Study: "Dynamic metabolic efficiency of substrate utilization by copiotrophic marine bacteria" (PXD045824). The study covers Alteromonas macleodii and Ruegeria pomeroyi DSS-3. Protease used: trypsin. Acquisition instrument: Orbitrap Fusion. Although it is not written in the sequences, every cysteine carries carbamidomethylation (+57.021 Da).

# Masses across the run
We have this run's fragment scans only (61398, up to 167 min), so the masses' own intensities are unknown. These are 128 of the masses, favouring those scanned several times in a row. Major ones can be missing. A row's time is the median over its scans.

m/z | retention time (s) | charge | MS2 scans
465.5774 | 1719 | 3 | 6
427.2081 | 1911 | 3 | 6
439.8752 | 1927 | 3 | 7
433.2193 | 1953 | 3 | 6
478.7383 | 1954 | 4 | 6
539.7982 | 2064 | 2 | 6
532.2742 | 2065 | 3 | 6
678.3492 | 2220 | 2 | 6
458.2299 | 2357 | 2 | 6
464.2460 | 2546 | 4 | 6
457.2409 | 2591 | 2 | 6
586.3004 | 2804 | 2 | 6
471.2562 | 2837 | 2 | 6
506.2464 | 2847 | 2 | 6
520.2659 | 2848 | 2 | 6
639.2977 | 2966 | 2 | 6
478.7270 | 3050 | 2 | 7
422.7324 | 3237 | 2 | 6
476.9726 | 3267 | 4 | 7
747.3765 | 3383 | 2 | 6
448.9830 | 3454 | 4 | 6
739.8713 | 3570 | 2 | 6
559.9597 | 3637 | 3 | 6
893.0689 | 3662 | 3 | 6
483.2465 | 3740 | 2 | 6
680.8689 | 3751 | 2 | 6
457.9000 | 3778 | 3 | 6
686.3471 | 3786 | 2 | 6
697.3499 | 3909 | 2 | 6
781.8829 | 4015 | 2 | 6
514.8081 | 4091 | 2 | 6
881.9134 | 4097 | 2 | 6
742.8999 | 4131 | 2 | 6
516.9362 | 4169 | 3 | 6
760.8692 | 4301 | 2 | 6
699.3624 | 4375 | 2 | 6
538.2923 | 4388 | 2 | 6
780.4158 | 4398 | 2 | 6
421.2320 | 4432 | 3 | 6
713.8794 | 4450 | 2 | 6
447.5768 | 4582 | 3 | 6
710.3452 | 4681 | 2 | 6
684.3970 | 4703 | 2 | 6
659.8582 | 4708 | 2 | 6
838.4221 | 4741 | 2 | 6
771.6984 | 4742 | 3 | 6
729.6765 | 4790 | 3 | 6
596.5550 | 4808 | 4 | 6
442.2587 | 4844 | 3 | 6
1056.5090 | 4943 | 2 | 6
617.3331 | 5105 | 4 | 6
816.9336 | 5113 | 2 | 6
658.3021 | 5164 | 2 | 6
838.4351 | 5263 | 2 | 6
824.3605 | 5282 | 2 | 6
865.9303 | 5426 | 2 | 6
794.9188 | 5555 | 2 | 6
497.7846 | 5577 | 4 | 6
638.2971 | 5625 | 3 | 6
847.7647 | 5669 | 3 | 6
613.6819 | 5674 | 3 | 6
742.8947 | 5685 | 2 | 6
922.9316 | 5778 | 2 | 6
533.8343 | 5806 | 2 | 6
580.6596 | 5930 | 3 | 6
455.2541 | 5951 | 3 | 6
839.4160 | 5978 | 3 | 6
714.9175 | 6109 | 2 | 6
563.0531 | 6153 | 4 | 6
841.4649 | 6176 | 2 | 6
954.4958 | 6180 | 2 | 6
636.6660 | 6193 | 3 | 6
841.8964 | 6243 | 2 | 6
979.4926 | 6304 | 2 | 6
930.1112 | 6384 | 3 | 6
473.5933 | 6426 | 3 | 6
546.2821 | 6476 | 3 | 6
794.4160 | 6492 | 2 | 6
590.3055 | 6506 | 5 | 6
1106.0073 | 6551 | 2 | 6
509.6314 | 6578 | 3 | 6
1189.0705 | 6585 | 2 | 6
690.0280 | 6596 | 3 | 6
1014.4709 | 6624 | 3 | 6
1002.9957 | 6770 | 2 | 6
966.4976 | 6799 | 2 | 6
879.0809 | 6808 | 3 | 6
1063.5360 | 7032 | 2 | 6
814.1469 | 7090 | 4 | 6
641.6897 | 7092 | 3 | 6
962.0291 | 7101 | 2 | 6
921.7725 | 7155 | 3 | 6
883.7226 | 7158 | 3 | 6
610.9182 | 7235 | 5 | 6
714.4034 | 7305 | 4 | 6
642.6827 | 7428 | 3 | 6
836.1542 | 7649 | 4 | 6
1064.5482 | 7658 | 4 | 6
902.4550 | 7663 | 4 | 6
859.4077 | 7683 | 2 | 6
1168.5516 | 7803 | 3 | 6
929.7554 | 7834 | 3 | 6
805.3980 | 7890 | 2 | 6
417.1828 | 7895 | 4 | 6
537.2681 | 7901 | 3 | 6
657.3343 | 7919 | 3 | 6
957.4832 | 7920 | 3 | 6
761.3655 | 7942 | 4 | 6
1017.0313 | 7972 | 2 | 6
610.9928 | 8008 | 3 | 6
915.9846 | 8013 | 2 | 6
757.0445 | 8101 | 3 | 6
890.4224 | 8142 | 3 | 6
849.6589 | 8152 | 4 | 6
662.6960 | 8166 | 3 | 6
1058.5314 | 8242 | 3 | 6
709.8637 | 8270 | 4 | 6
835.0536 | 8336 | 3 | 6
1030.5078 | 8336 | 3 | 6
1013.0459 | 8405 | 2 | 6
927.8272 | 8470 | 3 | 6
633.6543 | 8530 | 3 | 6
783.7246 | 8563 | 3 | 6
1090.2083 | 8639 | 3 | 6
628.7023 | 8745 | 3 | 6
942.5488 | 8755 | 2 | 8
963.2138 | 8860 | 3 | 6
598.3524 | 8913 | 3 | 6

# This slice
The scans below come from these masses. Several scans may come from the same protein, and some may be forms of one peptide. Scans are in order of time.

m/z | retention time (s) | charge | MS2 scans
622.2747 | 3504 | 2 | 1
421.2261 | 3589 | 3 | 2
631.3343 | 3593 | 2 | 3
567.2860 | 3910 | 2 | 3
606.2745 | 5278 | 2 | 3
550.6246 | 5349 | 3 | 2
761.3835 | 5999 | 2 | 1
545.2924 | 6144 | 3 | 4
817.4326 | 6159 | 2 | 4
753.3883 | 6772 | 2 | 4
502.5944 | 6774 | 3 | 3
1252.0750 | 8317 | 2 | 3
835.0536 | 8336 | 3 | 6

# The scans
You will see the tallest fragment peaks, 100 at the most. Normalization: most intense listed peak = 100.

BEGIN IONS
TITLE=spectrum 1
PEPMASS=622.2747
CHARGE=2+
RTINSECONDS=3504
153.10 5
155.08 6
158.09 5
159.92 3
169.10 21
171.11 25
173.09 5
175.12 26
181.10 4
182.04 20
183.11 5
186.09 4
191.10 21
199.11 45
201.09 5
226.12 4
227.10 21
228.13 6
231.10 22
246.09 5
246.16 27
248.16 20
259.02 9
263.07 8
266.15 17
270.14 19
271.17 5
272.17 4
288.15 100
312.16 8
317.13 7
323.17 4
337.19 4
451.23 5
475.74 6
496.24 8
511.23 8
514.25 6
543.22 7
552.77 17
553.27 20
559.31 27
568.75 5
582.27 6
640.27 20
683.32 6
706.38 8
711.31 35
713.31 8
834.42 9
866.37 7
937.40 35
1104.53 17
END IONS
Annotation: 248.16 y2 +TK | 559.31 y5 +PVD | 706.38 y6 +F | 263.07 b2 +DM[Oxidation]
Matches:
  DM[Oxidation]M[Oxidation]GAFPVDTK (fairly high)
From: Phasin, PhaP (phaP, Q5LTW7)

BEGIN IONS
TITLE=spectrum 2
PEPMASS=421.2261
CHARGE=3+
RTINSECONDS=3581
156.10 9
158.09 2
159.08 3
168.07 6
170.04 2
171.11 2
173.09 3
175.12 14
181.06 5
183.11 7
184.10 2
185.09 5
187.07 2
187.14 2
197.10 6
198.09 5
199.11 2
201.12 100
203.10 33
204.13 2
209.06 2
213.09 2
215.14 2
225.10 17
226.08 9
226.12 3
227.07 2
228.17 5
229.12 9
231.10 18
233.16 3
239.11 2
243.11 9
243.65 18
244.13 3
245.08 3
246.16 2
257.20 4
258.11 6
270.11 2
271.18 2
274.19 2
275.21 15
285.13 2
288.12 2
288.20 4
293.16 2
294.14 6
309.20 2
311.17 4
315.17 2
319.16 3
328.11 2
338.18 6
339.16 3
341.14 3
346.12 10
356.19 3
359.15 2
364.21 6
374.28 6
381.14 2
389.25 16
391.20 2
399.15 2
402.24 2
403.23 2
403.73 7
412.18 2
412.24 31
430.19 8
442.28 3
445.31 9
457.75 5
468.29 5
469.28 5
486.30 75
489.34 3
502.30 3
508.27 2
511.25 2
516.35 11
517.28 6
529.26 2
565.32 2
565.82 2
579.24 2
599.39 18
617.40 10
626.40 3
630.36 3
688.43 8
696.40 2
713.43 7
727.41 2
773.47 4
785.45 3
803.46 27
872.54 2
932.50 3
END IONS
Annotation: 275.21 y2 +KK | 374.28 y3 +V | 445.31 y4 +A | 516.35 y5 +A | 617.40 y6 +T | 309.20 y6^2 | 688.43 y7 +A | 803.46 y8 +D | 932.50 y9 +E | 517.28 y10^2 +T | 229.12 b2 +DI | 257.20 y2-18 | 599.39 y6-18 | 785.45 y8-18 | 457.75 y9-18^2 | 508.27 y10-18^2 | 201.12 a2 | 226.12 internal-ATA-18 | 244.13 internal-ATA | 270.11 internal-DAT-18 | 288.12 internal-DAT | 315.17 internal-ATAA | 328.11 internal-TED-18 | 346.12 internal-TED | 359.15 internal-DATA
Matches:
  DITEDATAAVKK (high)
From: Phasin, PhaP (phaP, Q5LTW7)

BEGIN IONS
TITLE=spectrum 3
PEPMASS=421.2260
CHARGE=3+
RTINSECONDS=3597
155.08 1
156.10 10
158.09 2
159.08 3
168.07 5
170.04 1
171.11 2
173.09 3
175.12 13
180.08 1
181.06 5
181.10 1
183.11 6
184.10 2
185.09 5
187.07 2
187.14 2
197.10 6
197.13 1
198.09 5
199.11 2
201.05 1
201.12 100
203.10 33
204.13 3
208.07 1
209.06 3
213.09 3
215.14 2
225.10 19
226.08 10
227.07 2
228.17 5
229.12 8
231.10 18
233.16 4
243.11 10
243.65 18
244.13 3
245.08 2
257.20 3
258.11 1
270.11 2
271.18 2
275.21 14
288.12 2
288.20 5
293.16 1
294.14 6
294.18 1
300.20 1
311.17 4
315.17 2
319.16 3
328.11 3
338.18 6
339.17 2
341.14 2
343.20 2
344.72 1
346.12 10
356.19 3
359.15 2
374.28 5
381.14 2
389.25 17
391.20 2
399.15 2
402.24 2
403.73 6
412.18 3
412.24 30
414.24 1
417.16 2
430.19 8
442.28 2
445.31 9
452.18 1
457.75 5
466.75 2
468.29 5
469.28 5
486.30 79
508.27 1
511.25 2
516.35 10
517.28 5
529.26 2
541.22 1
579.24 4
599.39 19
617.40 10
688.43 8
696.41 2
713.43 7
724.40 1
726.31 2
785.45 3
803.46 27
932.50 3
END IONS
Same precursor as scan 2 and at about the same time. Shared peaks include that scan's y3, y4, y5, y6, y7, y8, y9 and y10^2.
Annotation: 275.21 y2 +KK | 374.28 y3 +V | 445.31 y4 +A | 516.35 y5 +A | 617.40 y6 +T | 688.43 y7 +A | 344.72 y7^2 | 803.46 y8 +D | 932.50 y9 +E | 466.75 y9^2 | 517.28 y10^2 +T | 229.12 b2 +DI | 257.20 y2-18 | 599.39 y6-18 | 300.20 y6-18^2 | 785.45 y8-18 | 457.75 y9-18^2 | 508.27 y10-18^2 | 201.12 a2 | 244.13 internal-ATA | 270.11 internal-DAT-18 | 288.12 internal-DAT | 315.17 internal-ATAA | 328.11 internal-TED-18 | 343.20 internal-TAAV | 346.12 internal-TED | 359.15 internal-DATA | 417.16 internal-TEDA
Matches:
  DITEDATAAVKK (high)
From: Phasin, PhaP (phaP, Q5LTW7)

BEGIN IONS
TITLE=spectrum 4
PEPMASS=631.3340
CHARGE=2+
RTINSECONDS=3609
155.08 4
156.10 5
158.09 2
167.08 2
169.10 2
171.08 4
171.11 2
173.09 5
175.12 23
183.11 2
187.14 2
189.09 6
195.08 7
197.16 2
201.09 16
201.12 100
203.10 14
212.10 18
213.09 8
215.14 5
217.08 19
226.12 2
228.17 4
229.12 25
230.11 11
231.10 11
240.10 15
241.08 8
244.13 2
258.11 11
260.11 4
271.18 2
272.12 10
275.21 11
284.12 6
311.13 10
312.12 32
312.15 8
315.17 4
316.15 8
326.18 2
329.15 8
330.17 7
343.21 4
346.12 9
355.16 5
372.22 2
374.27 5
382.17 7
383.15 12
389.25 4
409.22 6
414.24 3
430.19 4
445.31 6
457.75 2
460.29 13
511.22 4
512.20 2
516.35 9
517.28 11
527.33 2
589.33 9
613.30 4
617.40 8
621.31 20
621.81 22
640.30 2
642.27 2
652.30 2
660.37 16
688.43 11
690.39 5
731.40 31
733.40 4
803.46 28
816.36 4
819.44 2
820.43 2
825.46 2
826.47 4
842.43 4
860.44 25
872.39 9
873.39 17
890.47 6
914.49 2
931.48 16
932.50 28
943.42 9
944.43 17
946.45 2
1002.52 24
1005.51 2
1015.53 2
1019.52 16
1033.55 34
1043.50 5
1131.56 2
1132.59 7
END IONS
The same neutral mass as scan 3, at another charge and at about the same time. Shared peaks include scan 3's y3, y4, y5, y6, y7, y8, y9 and y10^2.
Annotation: 275.21 y2 +KK | 374.27 y3 +V | 445.31 y4 +A | 516.35 y5 +A | 617.40 y6 +T | 688.43 y7 +A | 803.46 y8 +D | 932.50 y9 +E | 1033.55 y10 +T | 517.28 y10^2 | 229.12 b2 +DI | 330.17 b3 +T | 914.49 y9-18 | 457.75 y9-18^2 | 1015.53 y10-18 | 312.15 b3-18 | 201.12 a2 | 226.12 internal-ATA-18 | 244.13 internal-ATA | 315.17 internal-ATAA | 346.12 internal-TED
Matches:
  DITEDATAAVKK (high)
From: Phasin, PhaP (phaP, Q5LTW7)
Probable co-eluting peptide: QEAAEAAEATLR (2+), giving 175.12 y1 | 258.11 b2 | 329.15 b3 | 389.25 y3 | 460.29 y4 | 589.33 y5 | 660.37 y6 | 731.40 y7 | 860.44 y8 | 931.48 y9 | 1002.52 y10 | 1131.56 y11

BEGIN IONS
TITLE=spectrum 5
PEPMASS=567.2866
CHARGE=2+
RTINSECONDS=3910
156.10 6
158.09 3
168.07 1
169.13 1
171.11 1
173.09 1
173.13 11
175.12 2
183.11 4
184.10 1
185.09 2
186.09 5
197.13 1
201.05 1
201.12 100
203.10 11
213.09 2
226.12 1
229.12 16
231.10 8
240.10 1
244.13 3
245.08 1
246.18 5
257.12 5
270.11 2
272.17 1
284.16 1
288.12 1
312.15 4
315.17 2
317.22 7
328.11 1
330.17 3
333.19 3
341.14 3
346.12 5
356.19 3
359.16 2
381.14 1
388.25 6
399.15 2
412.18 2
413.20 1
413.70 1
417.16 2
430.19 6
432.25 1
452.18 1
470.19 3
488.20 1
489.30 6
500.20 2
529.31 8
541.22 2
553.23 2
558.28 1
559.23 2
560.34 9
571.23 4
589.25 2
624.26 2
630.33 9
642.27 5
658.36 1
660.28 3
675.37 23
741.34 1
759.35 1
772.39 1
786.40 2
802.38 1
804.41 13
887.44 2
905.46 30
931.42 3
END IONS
Relative to scan 4, this peptide measures about 128.09 Da lighter. Recurring here: that scan's b2 and b3. Shifted by that mass: scan 4's y3 to 246.18 (y2 here), y4 to 317.22 (y3 here), y5 to 388.25 (y4 here), y6 to 489.30 (y5 here), y7 to 560.34 (y6 here).
Annotation: 246.18 y2 +VK | 317.22 y3 +A | 388.25 y4 +A | 489.30 y5 +T | 560.34 y6 +A | 675.37 y7 +D | 804.41 y8 +E | 905.46 y9 +T | 229.12 b2 +DI | 330.17 b3 +T | 786.40 y8-18 | 887.44 y9-18 | 312.15 b3-18 | 201.12 a2 | 558.28 precursor-18^2 | 171.11 internal-AV | 173.09 internal-AT | 203.10 internal-TE-28 | 213.09 internal-TE-18 | 226.12 internal-ATA-18 | 231.10 internal-TE | 244.13 internal-ATA | 245.08 internal-ED | 270.11 internal-DAT-18 | 288.12 internal-DAT | 315.17 internal-ATAA | 328.11 internal-TED-18 | 346.12 internal-TED | 359.16 internal-DATA | 417.16 internal-TEDA
Matches:
  DITEDATAAVK (high)
From: Phasin, PhaP (phaP, Q5LTW7)
Probable co-eluting peptide: NAAVILNNNNEPVGTR (3+), giving 175.12 y1 | 186.09 b2 | 257.12 b3 | 333.19 y3 | 356.19 b4 | 432.25 y4 | 529.31 y5 | 772.39 y7

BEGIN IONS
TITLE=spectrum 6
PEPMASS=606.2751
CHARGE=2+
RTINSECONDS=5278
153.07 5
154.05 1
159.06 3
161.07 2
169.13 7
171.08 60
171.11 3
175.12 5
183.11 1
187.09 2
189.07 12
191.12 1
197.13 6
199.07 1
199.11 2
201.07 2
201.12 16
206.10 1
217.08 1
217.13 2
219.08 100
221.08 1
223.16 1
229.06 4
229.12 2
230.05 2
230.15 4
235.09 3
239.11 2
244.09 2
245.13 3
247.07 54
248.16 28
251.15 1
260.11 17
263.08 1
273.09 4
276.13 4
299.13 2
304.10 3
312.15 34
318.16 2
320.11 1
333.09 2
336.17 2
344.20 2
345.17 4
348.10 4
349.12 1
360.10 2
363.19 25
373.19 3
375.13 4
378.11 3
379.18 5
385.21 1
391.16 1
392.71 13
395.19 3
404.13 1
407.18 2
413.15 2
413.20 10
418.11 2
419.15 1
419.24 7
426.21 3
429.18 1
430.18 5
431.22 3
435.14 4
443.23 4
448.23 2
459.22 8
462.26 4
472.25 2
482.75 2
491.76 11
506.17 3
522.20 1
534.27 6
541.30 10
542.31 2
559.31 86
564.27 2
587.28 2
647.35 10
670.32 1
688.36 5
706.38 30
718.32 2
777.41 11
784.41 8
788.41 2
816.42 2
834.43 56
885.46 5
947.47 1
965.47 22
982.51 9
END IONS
Compared with scan 1, this peptide measures about 32.00 Da lighter. Shared peaks include scan 1's y2, y5 and y6.
Annotation: 248.16 y2 +TK | 363.19 y3 +D | 462.26 y4 +V | 559.31 y5 +P | 706.38 y6 +F | 777.41 y7 +A | 834.43 y8 +G | 965.47 y9 +M | 247.07 b2 +DM | 378.11 b3 +M | 435.14 b4 +G | 506.17 b5 +A | 230.15 y2-18 | 345.17 y3-18 | 541.30 y5-18 | 688.36 y6-18 | 816.42 y8-18 | 947.47 y9-18 | 229.06 b2-18 | 360.10 b3-18 | 219.08 a2 | 161.07 internal-MG-28 | 169.13 internal-PV-28 | 189.07 internal-MG | 197.13 internal-PV | 199.07 internal-DT-18 | 217.08 internal-DT | 217.13 internal-FP-28 | 245.13 internal-FP | 260.11 internal-MGA | 276.13 internal-GAF | 312.15 internal-PVD | 320.11 internal-MMG | 344.20 internal-FPV | 373.19 internal-GAFP | 407.18 internal-MGAF | 413.20 internal-PVDT | 459.22 internal-FPVD
Matches:
  DMMGAFPVDTK (high)
From: Phasin, PhaP (phaP, Q5LTW7)

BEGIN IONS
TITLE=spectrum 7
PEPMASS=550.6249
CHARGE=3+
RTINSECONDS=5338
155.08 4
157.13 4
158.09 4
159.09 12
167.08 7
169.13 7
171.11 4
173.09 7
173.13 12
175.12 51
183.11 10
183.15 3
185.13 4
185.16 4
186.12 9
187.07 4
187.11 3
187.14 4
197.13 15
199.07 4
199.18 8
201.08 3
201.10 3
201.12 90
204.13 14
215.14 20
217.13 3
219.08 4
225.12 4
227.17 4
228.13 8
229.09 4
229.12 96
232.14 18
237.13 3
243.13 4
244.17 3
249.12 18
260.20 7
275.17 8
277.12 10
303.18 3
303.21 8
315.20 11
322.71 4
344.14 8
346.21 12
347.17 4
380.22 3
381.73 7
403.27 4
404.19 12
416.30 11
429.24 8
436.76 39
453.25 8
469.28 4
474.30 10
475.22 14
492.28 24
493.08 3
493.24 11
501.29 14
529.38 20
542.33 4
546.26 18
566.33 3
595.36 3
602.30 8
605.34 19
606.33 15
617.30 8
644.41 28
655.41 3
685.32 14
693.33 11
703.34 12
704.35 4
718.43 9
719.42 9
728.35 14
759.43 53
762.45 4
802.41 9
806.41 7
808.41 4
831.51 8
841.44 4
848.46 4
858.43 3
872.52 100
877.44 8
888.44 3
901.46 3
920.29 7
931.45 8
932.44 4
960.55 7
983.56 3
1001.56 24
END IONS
Annotation: 204.13 y2 +GK | 275.17 y3 +A | 346.21 y4 +A | 493.24 y5 +M[Oxidation] | 606.33 y6 +L | 719.42 y7 +L | 848.46 y8 +E | 602.30 b5 | 703.34 b6 +T | 802.41 b7 +V | 931.45 b8 +E | 186.12 y2-18 | 187.11 y2-17 | 429.24 y5-64 | 542.33 y6-64 | 655.41 y7-64 | 685.32 b6-18
Matches:
  KVQMDTVELLM[Oxidation]AAGK (fairly high)
From: Phasin, PhaP (phaP, Q5LTW7)
Probable co-eluting peptide: VELDDLLKR (2+), giving 175.12 y1 | 229.12 b2 | 303.21 y2 | 416.30 y3 | 529.38 y4 | 644.41 y5 | 759.43 y6 | 872.52 y7 | 1001.56 y8

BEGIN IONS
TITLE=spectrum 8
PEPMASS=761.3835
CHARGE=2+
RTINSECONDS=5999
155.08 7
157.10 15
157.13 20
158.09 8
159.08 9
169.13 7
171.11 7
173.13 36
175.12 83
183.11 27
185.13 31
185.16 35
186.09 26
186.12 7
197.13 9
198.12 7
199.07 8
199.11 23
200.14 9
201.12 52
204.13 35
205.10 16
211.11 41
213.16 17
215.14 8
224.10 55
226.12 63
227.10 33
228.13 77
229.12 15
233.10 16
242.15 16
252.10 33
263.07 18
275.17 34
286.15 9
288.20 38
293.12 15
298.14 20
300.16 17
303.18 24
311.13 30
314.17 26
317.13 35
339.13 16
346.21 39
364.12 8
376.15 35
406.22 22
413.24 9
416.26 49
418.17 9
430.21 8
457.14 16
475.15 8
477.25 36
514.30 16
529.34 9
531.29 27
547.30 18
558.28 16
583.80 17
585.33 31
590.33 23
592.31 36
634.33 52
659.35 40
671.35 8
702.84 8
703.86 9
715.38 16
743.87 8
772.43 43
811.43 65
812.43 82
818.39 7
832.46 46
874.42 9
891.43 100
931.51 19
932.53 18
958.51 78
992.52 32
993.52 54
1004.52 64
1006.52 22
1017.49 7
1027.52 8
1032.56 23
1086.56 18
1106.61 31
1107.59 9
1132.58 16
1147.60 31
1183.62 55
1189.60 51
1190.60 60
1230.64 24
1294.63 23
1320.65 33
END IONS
Compared with scan 7, the neutral mass is about 128.10 Da lighter. Shared peaks include scan 7's y2, y3 and y4.
Annotation: 204.13 y2 +GK | 275.17 y3 +A | 346.21 y4 +A | 477.25 y5 +M | 590.33 y6 +L | 832.46 y8 +EL | 1032.56 y10 +TV | 1147.60 y11 +D | 1294.63 y12 +M[Oxidation] | 228.13 b2 +VQ | 186.12 y2-18 | 1230.64 y12-64 | 702.84 y13-18^2 | 211.11 b2-17 | 200.14 a2
Matches:
  VQM[Oxidation]DTVELLMAAGK (high)
From: Phasin, PhaP (phaP, Q5LTW7)
Probable co-eluting peptide: VTMGQLEQSMIQR (2+), giving 175.12 y1 | 201.12 b2 | 303.18 y2 | 416.26 y3 | 547.30 y4 | 634.33 y5 | 891.43 y7 | 1004.52 y8 | 1132.58 y9 | 1189.60 y10

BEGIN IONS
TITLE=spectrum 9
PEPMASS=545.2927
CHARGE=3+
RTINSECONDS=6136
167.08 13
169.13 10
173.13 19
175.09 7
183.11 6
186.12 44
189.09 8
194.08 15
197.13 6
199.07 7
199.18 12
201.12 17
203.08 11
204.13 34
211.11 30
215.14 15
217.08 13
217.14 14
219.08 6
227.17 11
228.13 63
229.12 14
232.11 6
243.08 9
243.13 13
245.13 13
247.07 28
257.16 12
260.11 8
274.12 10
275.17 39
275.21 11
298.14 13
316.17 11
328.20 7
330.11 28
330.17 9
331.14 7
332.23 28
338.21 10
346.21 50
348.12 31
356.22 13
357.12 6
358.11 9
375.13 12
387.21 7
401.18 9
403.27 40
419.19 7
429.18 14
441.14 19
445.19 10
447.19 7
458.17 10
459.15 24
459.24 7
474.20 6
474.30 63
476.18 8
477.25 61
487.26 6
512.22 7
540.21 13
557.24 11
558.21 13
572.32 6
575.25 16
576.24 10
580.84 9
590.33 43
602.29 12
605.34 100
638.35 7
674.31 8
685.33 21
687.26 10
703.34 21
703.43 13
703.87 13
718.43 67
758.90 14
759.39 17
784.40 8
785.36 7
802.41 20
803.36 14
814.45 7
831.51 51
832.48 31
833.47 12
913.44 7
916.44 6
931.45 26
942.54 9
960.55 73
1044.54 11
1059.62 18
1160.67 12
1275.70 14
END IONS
Annotation: no assignments
Matches: no reliable match

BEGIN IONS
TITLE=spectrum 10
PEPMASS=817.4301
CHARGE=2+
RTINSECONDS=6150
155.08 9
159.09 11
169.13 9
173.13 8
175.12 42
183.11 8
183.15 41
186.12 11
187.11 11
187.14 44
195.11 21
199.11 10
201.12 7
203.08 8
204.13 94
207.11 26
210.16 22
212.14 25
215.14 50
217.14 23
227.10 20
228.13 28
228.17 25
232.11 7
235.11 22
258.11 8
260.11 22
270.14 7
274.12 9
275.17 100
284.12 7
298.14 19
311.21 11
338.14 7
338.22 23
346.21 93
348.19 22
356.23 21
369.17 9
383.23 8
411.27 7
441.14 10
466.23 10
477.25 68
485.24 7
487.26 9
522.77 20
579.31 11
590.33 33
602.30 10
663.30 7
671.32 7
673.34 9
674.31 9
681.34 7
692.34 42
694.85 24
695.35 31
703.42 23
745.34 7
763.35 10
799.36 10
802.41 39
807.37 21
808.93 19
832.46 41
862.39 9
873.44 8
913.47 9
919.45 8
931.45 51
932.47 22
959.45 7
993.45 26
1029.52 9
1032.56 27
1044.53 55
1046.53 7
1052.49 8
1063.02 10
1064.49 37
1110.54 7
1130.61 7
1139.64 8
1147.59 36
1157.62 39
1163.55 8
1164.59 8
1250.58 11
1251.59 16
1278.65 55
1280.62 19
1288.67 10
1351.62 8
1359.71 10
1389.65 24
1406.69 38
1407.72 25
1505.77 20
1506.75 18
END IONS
Compared with scan 7, the neutral mass is about 16.01 Da lighter. Recurring here: that scan's b5, b7, b8, y2, y3 and y4. Moved by the same mass: that scan's y6 to 590.33, y7 to 703.42, y8 to 832.46.
Annotation: 204.13 y2 +GK | 275.17 y3 +A | 346.21 y4 +A | 477.25 y5 +M | 590.33 y6 +L | 703.42 y7 +L | 832.46 y8 +E | 1032.56 y10 +TV | 1147.59 y11 +D | 1278.65 y12 +M | 1406.69 y13 +Q | 1505.77 y14 +V | 228.17 b2 +KV | 356.23 b3 +Q | 487.26 b4 +M | 602.30 b5 +D | 802.41 b7 +TV | 931.45 b8 +E | 466.23 b8^2 | 1044.53 b9 +L | 522.77 b9^2 | 1157.62 b10 +L | 579.31 b10^2 | 1288.67 b11 +M | 1359.71 b12 +A | 186.12 y2-18 | 187.11 y2-17 | 1389.65 y13-17 | 694.85 y13-18^2 | 695.35 y13-17^2 | 210.16 b2-18 | 338.22 b3-18 | 808.93 precursor-17^2 | 173.13 internal-TV-28 | 183.11 internal-TV-18 | 201.12 internal-TV | 203.08 internal-MA | 228.13 internal-VQ | 232.11 internal-QM-28 | 260.11 internal-QM | 274.12 internal-MAA
Matches:
  KVQMDTVELLMAAGK (fairly high)
From: Phasin, PhaP (phaP, Q5LTW7)

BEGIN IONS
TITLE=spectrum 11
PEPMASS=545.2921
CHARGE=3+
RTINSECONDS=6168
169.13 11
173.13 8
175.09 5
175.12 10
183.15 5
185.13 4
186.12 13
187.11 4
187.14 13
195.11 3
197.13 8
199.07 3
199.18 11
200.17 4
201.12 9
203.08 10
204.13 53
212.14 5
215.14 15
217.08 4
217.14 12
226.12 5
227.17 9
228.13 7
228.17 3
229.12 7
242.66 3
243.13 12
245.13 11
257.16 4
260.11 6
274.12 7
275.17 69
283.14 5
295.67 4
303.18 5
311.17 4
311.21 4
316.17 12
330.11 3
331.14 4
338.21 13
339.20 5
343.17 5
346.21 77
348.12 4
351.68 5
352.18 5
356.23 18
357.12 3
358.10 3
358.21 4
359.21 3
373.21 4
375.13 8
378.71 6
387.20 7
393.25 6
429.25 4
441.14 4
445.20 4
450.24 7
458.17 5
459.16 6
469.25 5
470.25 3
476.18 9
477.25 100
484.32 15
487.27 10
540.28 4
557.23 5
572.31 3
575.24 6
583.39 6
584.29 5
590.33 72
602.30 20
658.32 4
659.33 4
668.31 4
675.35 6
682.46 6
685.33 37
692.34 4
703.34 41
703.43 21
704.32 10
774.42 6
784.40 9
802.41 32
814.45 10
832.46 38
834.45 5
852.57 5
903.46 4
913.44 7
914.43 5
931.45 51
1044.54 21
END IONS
The same neutral mass as scan 10, at another charge and at about the same time. Shared peaks include scan 10's b8, b9, y2, y3, y4, y5, y6 and y8.
Annotation: 204.13 y2 +GK | 275.17 y3 +A | 346.21 y4 +A | 477.25 y5 +M | 590.33 y6 +L | 295.67 y6^2 | 832.46 y8 +EL | 228.17 b2 +KV | 356.23 b3 +Q | 487.27 b4 +M | 602.30 b5 +D | 703.34 b6 +T | 352.18 b6^2 | 802.41 b7 +V | 931.45 b8 +E | 1044.54 b9 +L | 186.12 y2-18 | 187.11 y2-17 | 257.16 y3-18 | 814.45 y8-18 | 339.20 b3-17 | 470.25 b4-17 | 584.29 b5-18 | 685.33 b6-18 | 343.17 b6-18^2 | 784.40 b7-18 | 913.44 b8-18 | 914.43 b8-17 | 200.17 a2 | 675.35 a6 | 774.42 a7 | 903.46 a8 | 173.13 internal-TV-28 | 175.09 internal-MA-28 | 199.07 internal-DT-18 | 199.18 internal-LL-28 | 201.12 internal-TV | 203.08 internal-MA | 215.14 internal-EL-28 | 217.08 internal-DT | 217.14 internal-LM-28 | 227.17 internal-LL | 228.13 internal-VQ | 229.12 internal-VE | 243.13 internal-EL | 245.13 internal-LM | 260.11 internal-QM | 274.12 internal-MAA | 316.17 internal-LMA | 330.11 internal-MDT-18 | 331.14 internal-MAAG | 348.12 internal-MDT | 358.21 internal-LLM | 375.13 internal-QMD | 387.20 internal-LMAA | 429.25 internal-LLMA | 476.18 internal-QMDT
Matches:
  KVQMDTVELLMAAGK (high)
From: Phasin, PhaP (phaP, Q5LTW7)

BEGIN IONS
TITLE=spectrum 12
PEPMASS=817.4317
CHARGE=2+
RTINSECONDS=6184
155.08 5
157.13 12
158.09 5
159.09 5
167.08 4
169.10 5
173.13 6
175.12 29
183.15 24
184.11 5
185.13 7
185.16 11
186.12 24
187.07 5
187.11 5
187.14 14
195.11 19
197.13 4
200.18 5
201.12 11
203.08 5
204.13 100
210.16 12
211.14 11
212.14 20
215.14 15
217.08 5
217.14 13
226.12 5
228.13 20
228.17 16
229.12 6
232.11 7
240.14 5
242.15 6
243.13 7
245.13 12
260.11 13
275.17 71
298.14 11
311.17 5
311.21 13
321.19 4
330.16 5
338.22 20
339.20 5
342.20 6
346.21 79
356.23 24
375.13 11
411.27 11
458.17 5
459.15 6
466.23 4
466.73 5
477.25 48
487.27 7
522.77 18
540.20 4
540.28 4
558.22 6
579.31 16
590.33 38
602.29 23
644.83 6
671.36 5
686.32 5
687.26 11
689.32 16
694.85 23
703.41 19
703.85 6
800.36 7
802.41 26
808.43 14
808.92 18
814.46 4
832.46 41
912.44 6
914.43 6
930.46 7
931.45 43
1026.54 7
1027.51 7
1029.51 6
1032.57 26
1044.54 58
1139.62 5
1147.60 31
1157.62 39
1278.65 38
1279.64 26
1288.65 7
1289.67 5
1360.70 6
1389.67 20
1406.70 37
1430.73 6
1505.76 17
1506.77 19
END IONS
Same precursor as scan 10. Recurring here: scan 10's y6, y7, y8, y10, y11, y12, y13 and y14.
Annotation: 204.13 y2 +GK | 275.17 y3 +A | 346.21 y4 +A | 477.25 y5 +M | 590.33 y6 +L | 703.41 y7 +L | 832.46 y8 +E | 1032.57 y10 +TV | 1147.60 y11 +D | 1278.65 y12 +M | 1406.70 y13 +Q | 703.85 y13^2 | 1505.76 y14 +V | 228.17 b2 +KV | 356.23 b3 +Q | 487.27 b4 +M | 602.29 b5 +D | 802.41 b7 +TV | 931.45 b8 +E | 466.23 b8^2 | 1044.54 b9 +L | 522.77 b9^2 | 1157.62 b10 +L | 579.31 b10^2 | 1288.65 b11 +M | 644.83 b11^2 | 1430.73 b13 +AA | 186.12 y2-18 | 187.11 y2-17 | 814.46 y8-18 | 1389.67 y13-17 | 694.85 y13-18^2 | 210.16 b2-18 | 211.14 b2-17 | 338.22 b3-18 | 339.20 b3-17 | 686.32 b6-17 | 914.43 b8-17 | 1026.54 b9-18 | 1027.51 b9-17 | 1139.62 b10-18 | 671.36 b12-18^2 | 200.18 a2 | 808.43 precursor-18^2 | 808.92 precursor-17^2 | 173.13 internal-TV-28 | 201.12 internal-TV | 203.08 internal-MA | 215.14 internal-EL-28 | 217.08 internal-DT | 217.14 internal-LM-28 | 228.13 internal-VQ | 229.12 internal-VE | 232.11 internal-QM-28 | 243.13 internal-EL | 245.13 internal-LM | 260.11 internal-QM | 330.16 internal-TVE | 342.20 internal-VEL | 375.13 internal-QMD | 466.73 b8^2+i | 1506.77 y14+i
Matches:
  KVQMDTVELLMAAGK (high)
From: Phasin, PhaP (phaP, Q5LTW7)

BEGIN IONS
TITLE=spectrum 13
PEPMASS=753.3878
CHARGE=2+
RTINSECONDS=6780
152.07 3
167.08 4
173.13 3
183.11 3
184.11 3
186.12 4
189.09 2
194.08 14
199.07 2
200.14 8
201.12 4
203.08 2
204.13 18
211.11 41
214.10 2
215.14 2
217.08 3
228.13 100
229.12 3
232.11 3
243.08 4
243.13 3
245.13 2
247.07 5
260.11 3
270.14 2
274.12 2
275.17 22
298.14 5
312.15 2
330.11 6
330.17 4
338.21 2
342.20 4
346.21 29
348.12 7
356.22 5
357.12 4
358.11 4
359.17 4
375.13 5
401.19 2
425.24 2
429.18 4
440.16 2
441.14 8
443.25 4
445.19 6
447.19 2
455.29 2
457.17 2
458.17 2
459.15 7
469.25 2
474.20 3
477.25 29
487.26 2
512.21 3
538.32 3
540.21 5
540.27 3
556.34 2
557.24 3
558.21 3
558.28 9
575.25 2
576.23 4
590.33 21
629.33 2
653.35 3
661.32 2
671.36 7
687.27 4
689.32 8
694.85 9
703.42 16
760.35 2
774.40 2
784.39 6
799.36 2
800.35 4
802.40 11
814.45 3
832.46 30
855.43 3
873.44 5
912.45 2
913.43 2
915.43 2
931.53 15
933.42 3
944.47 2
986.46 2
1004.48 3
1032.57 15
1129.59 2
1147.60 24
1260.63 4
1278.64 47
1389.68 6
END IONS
Against scan 8, this peptide measures about 15.99 Da lighter. Recurring here: that scan's y2, y3, y4, y5, y6, y8, y10 and y11. Moved by the same mass: that scan's y12 to 1278.64.
Annotation: 204.13 y2 +GK | 275.17 y3 +A | 346.21 y4 +A | 477.25 y5 +M | 590.33 y6 +L | 703.42 y7 +L | 832.46 y8 +E | 931.53 y9 +V | 1032.57 y10 +T | 1147.60 y11 +D | 1278.64 y12 +M | 228.13 b2 +VQ | 359.17 b3 +M | 474.20 b4 +D | 575.25 b5 +T | 186.12 y2-18 | 814.45 y8-18 | 1129.59 y11-18 | 1260.63 y12-18 | 1389.68 y13-17 | 694.85 y13-18^2 | 211.11 b2-17 | 457.17 b4-17 | 557.24 b5-18 | 200.14 a2 | 173.13 internal-TV-28 | 183.11 internal-TV-18 | 189.09 internal-DT-28 | 199.07 internal-DT-18 | 201.12 internal-TV | 203.08 internal-MA | 215.14 internal-EL-28 | 217.08 internal-DT | 229.12 internal-VE | 232.11 internal-QM-28 | 243.13 internal-EL | 245.13 internal-LM | 247.07 internal-MD | 260.11 internal-QM | 274.12 internal-MAA | 312.15 internal-TVE-18 | 330.11 internal-MDT-18 | 330.17 internal-TVE | 338.21 internal-ELL-18 | 342.20 internal-VEL | 348.12 internal-MDT | 356.22 internal-ELL | 375.13 internal-QMD | 443.25 internal-TVEL | 445.19 internal-DTVE | 447.19 internal-MDTV | 455.29 internal-VELL | 487.26 internal-ELLM
Matches:
  VQMDTVELLMAAGK (high)
From: Phasin, PhaP (phaP, Q5LTW7)

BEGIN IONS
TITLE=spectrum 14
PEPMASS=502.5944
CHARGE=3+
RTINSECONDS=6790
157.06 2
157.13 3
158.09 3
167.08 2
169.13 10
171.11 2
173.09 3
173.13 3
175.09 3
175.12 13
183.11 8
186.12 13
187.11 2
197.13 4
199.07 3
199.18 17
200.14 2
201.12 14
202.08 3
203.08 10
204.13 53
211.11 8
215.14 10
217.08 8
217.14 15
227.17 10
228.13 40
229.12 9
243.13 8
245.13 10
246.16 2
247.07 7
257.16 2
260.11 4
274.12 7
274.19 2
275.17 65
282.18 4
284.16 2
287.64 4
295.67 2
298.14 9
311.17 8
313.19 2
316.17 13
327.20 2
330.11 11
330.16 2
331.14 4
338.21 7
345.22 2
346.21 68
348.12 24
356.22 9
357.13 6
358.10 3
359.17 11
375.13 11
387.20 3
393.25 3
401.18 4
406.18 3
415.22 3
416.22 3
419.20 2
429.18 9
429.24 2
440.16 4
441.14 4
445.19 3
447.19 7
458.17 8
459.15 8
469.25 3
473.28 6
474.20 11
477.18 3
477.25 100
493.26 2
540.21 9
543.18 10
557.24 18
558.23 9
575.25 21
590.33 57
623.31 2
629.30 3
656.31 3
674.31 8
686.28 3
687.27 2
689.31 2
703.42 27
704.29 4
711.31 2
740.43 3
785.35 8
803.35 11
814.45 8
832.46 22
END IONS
The same neutral mass as scan 13, at another charge and at about the same time. The peaks in common include scan 13's b5, y2, y3, y4, y5, y6, y7 and y8.
Annotation: 204.13 y2 +GK | 275.17 y3 +A | 346.21 y4 +A | 477.25 y5 +M | 590.33 y6 +L | 295.67 y6^2 | 703.42 y7 +L | 832.46 y8 +E | 228.13 b2 +VQ | 359.17 b3 +M | 474.20 b4 +D | 575.25 b5 +T | 674.31 b6 +V | 186.12 y2-18 | 187.11 y2-17 | 257.16 y3-18 | 814.45 y8-18 | 211.11 b2-17 | 557.24 b5-18 | 656.31 b6-18 | 785.35 b7-18 | 200.14 a2 | 173.13 internal-TV-28 | 175.09 internal-MA-28 | 183.11 internal-TV-18 | 199.07 internal-DT-18 | 199.18 internal-LL-28 | 201.12 internal-TV | 203.08 internal-MA | 215.14 internal-EL-28 | 217.08 internal-DT | 217.14 internal-LM-28 | 227.17 internal-LL | 229.12 internal-VE | 243.13 internal-EL | 245.13 internal-LM | 247.07 internal-MD | 260.11 internal-QM | 274.12 internal-MAA | 316.17 internal-LMA | 330.11 internal-MDT-18 | 331.14 internal-MAAG | 338.21 internal-ELL-18 | 348.12 internal-MDT | 356.22 internal-ELL | 375.13 internal-QMD | 387.20 internal-LMAA | 445.19 internal-DTVE | 447.19 internal-MDTV
Matches:
  VQMDTVELLMAAGK (high)
From: Phasin, PhaP (phaP, Q5LTW7)

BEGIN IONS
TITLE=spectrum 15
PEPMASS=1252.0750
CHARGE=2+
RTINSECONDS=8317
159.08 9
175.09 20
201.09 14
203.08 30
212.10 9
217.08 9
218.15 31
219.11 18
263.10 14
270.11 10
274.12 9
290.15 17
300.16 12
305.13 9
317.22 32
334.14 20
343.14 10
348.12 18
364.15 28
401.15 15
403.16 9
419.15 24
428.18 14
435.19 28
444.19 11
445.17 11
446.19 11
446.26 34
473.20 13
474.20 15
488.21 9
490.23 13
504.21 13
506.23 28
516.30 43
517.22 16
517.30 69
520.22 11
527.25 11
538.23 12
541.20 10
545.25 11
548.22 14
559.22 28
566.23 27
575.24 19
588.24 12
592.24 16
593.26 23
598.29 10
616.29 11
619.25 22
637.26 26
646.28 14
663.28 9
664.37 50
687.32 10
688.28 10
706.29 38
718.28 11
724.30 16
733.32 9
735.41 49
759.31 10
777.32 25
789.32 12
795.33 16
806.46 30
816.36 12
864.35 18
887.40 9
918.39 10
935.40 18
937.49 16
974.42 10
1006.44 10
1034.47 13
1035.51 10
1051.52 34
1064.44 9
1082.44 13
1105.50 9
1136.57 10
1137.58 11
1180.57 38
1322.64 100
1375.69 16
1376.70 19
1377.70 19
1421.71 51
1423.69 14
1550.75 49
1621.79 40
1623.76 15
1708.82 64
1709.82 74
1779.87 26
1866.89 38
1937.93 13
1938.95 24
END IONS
Annotation: 218.15 y2 +AK | 317.22 y3 +V | 446.26 y4 +E | 517.30 y5 +A | 664.37 y6 +F | 735.41 y7 +A | 937.49 y9 +MA | 1051.52 y10 +N | 1180.57 y11 +E | 1322.64 y13 +AA | 1421.71 y14 +V | 1550.75 y15 +E | 1621.79 y16 +A | 1708.82 y17 +S | 1779.87 y18 +A | 1866.89 y19 +S | 1937.93 y20 +A | 203.08 b2 +AM | 566.23 b5 +TDF | 637.26 b6 +A | 724.30 b7 +S | 795.33 b8 +A | 1082.44 b11 +SAE | 401.15 b4-18 | 548.22 b5-18 | 619.25 b6-18 | 706.29 b7-18 | 777.32 b8-18 | 864.35 b9-18 | 935.40 b10-18 | 1064.44 b11-18 | 175.09 a2 | 538.23 a5 | 159.08 internal-AS | 201.09 internal-AE | 217.08 internal-TD | 219.11 internal-FA | 263.10 internal-DF | 274.12 internal-MAA | 290.15 internal-AAF | 300.16 internal-AEV | 334.14 internal-DFA | 364.15 internal-TDF | 435.19 internal-TDFA | 1709.82 y17+i | 1938.95 y20+i
Matches:
  AMTDFASASAEVAAENMAAFAEVAK (high)
From: Phasin, PhaP (phaP, Q5LTW7)

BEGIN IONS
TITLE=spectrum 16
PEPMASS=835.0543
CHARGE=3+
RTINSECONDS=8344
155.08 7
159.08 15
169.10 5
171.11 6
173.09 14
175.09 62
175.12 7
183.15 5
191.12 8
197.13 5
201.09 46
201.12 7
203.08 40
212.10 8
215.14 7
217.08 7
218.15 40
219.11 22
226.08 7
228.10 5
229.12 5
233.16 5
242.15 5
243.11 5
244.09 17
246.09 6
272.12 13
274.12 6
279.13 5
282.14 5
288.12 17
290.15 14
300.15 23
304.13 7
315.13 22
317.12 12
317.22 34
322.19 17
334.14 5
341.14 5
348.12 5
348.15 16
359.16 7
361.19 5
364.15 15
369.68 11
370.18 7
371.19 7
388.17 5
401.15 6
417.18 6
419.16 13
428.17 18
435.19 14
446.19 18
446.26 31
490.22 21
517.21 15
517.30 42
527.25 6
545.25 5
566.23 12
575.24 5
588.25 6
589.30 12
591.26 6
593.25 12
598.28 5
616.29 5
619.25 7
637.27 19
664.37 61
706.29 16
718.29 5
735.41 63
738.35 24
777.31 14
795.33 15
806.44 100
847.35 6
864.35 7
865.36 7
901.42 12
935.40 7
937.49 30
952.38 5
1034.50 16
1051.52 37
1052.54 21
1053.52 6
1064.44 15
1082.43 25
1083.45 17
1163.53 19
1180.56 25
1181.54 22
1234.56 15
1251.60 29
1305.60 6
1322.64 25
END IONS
Same neutral mass as scan 15, in a different charge state and at about the same time. Recurring here: that scan's y4, y5, y6, y7, y9, y10, y11 and y13.
Annotation: 218.15 y2 +AK | 317.22 y3 +V | 446.26 y4 +E | 517.30 y5 +A | 664.37 y6 +F | 735.41 y7 +A | 806.44 y8 +A | 937.49 y9 +M | 1051.52 y10 +N | 1180.56 y11 +E | 1251.60 y12 +A | 1322.64 y13 +A | 203.08 b2 +AM | 304.13 b3 +T | 419.16 b4 +D | 566.23 b5 +F | 637.27 b6 +A | 795.33 b8 +SA | 201.12 y2-17 | 1034.50 y10-17 | 1163.53 y11-17 | 401.15 b4-18 | 619.25 b6-18 | 706.29 b7-18 | 864.35 b9-18 | 935.40 b10-18 | 1064.44 b11-18 | 175.09 a2 | 159.08 internal-AS | 171.11 internal-VA | 173.09 internal-AE-28 | 191.12 internal-FA-28 | 201.09 internal-AE | 217.08 internal-TD | 219.11 internal-FA | 226.08 internal-EN-18 | 229.12 internal-EV | 242.15 internal-VAA | 244.09 internal-EN | 246.09 internal-NM | 272.12 internal-AAE | 274.12 internal-MAA | 282.14 internal-AEV-18 | 288.12 internal-SAE | 290.15 internal-AAF | 300.15 internal-AEV | 315.13 internal-AEN | 334.14 internal-DFA | 348.15 internal-FAE | 359.16 internal-ASAE | 361.19 internal-AAFA | 364.15 internal-TDF | 371.19 internal-AEVA | 435.19 internal-TDFA | 865.36 b9-18+i
Matches:
  AMTDFASASAEVAAENMAAFAEVAK (high)
From: Phasin, PhaP (phaP, Q5LTW7)

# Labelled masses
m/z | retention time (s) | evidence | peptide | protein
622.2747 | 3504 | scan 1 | DM[Oxidation]M[Oxidation]GAFPVDTK | phaP
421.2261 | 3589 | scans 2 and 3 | DITEDATAAVKK | phaP
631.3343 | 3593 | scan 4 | DITEDATAAVKK | phaP
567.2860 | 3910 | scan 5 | DITEDATAAVK | phaP
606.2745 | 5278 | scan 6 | DMMGAFPVDTK | phaP
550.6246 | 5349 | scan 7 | KVQMDTVELLM[Oxidation]AAGK | phaP
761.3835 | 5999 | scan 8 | VQM[Oxidation]DTVELLMAAGK | phaP
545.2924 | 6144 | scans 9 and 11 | KVQMDTVELLMAAGK | phaP
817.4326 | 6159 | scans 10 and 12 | KVQMDTVELLMAAGK | phaP
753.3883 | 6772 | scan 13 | VQMDTVELLMAAGK | phaP
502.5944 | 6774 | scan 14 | VQMDTVELLMAAGK | phaP
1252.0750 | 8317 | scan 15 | AMTDFASASAEVAAENMAAFAEVAK | phaP
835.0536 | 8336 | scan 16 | AMTDFASASAEVAAENMAAFAEVAK | phaP

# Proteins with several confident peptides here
- Scans 1, 2, 3, 4, 5, 6, 7, 8, 10, 11, 12, 13, 14, 15 and 16: 6 peptides of Phasin, PhaP (phaP, Q5LTW7). These scans cover residues 13-23 and 81-132 of its 148 residues.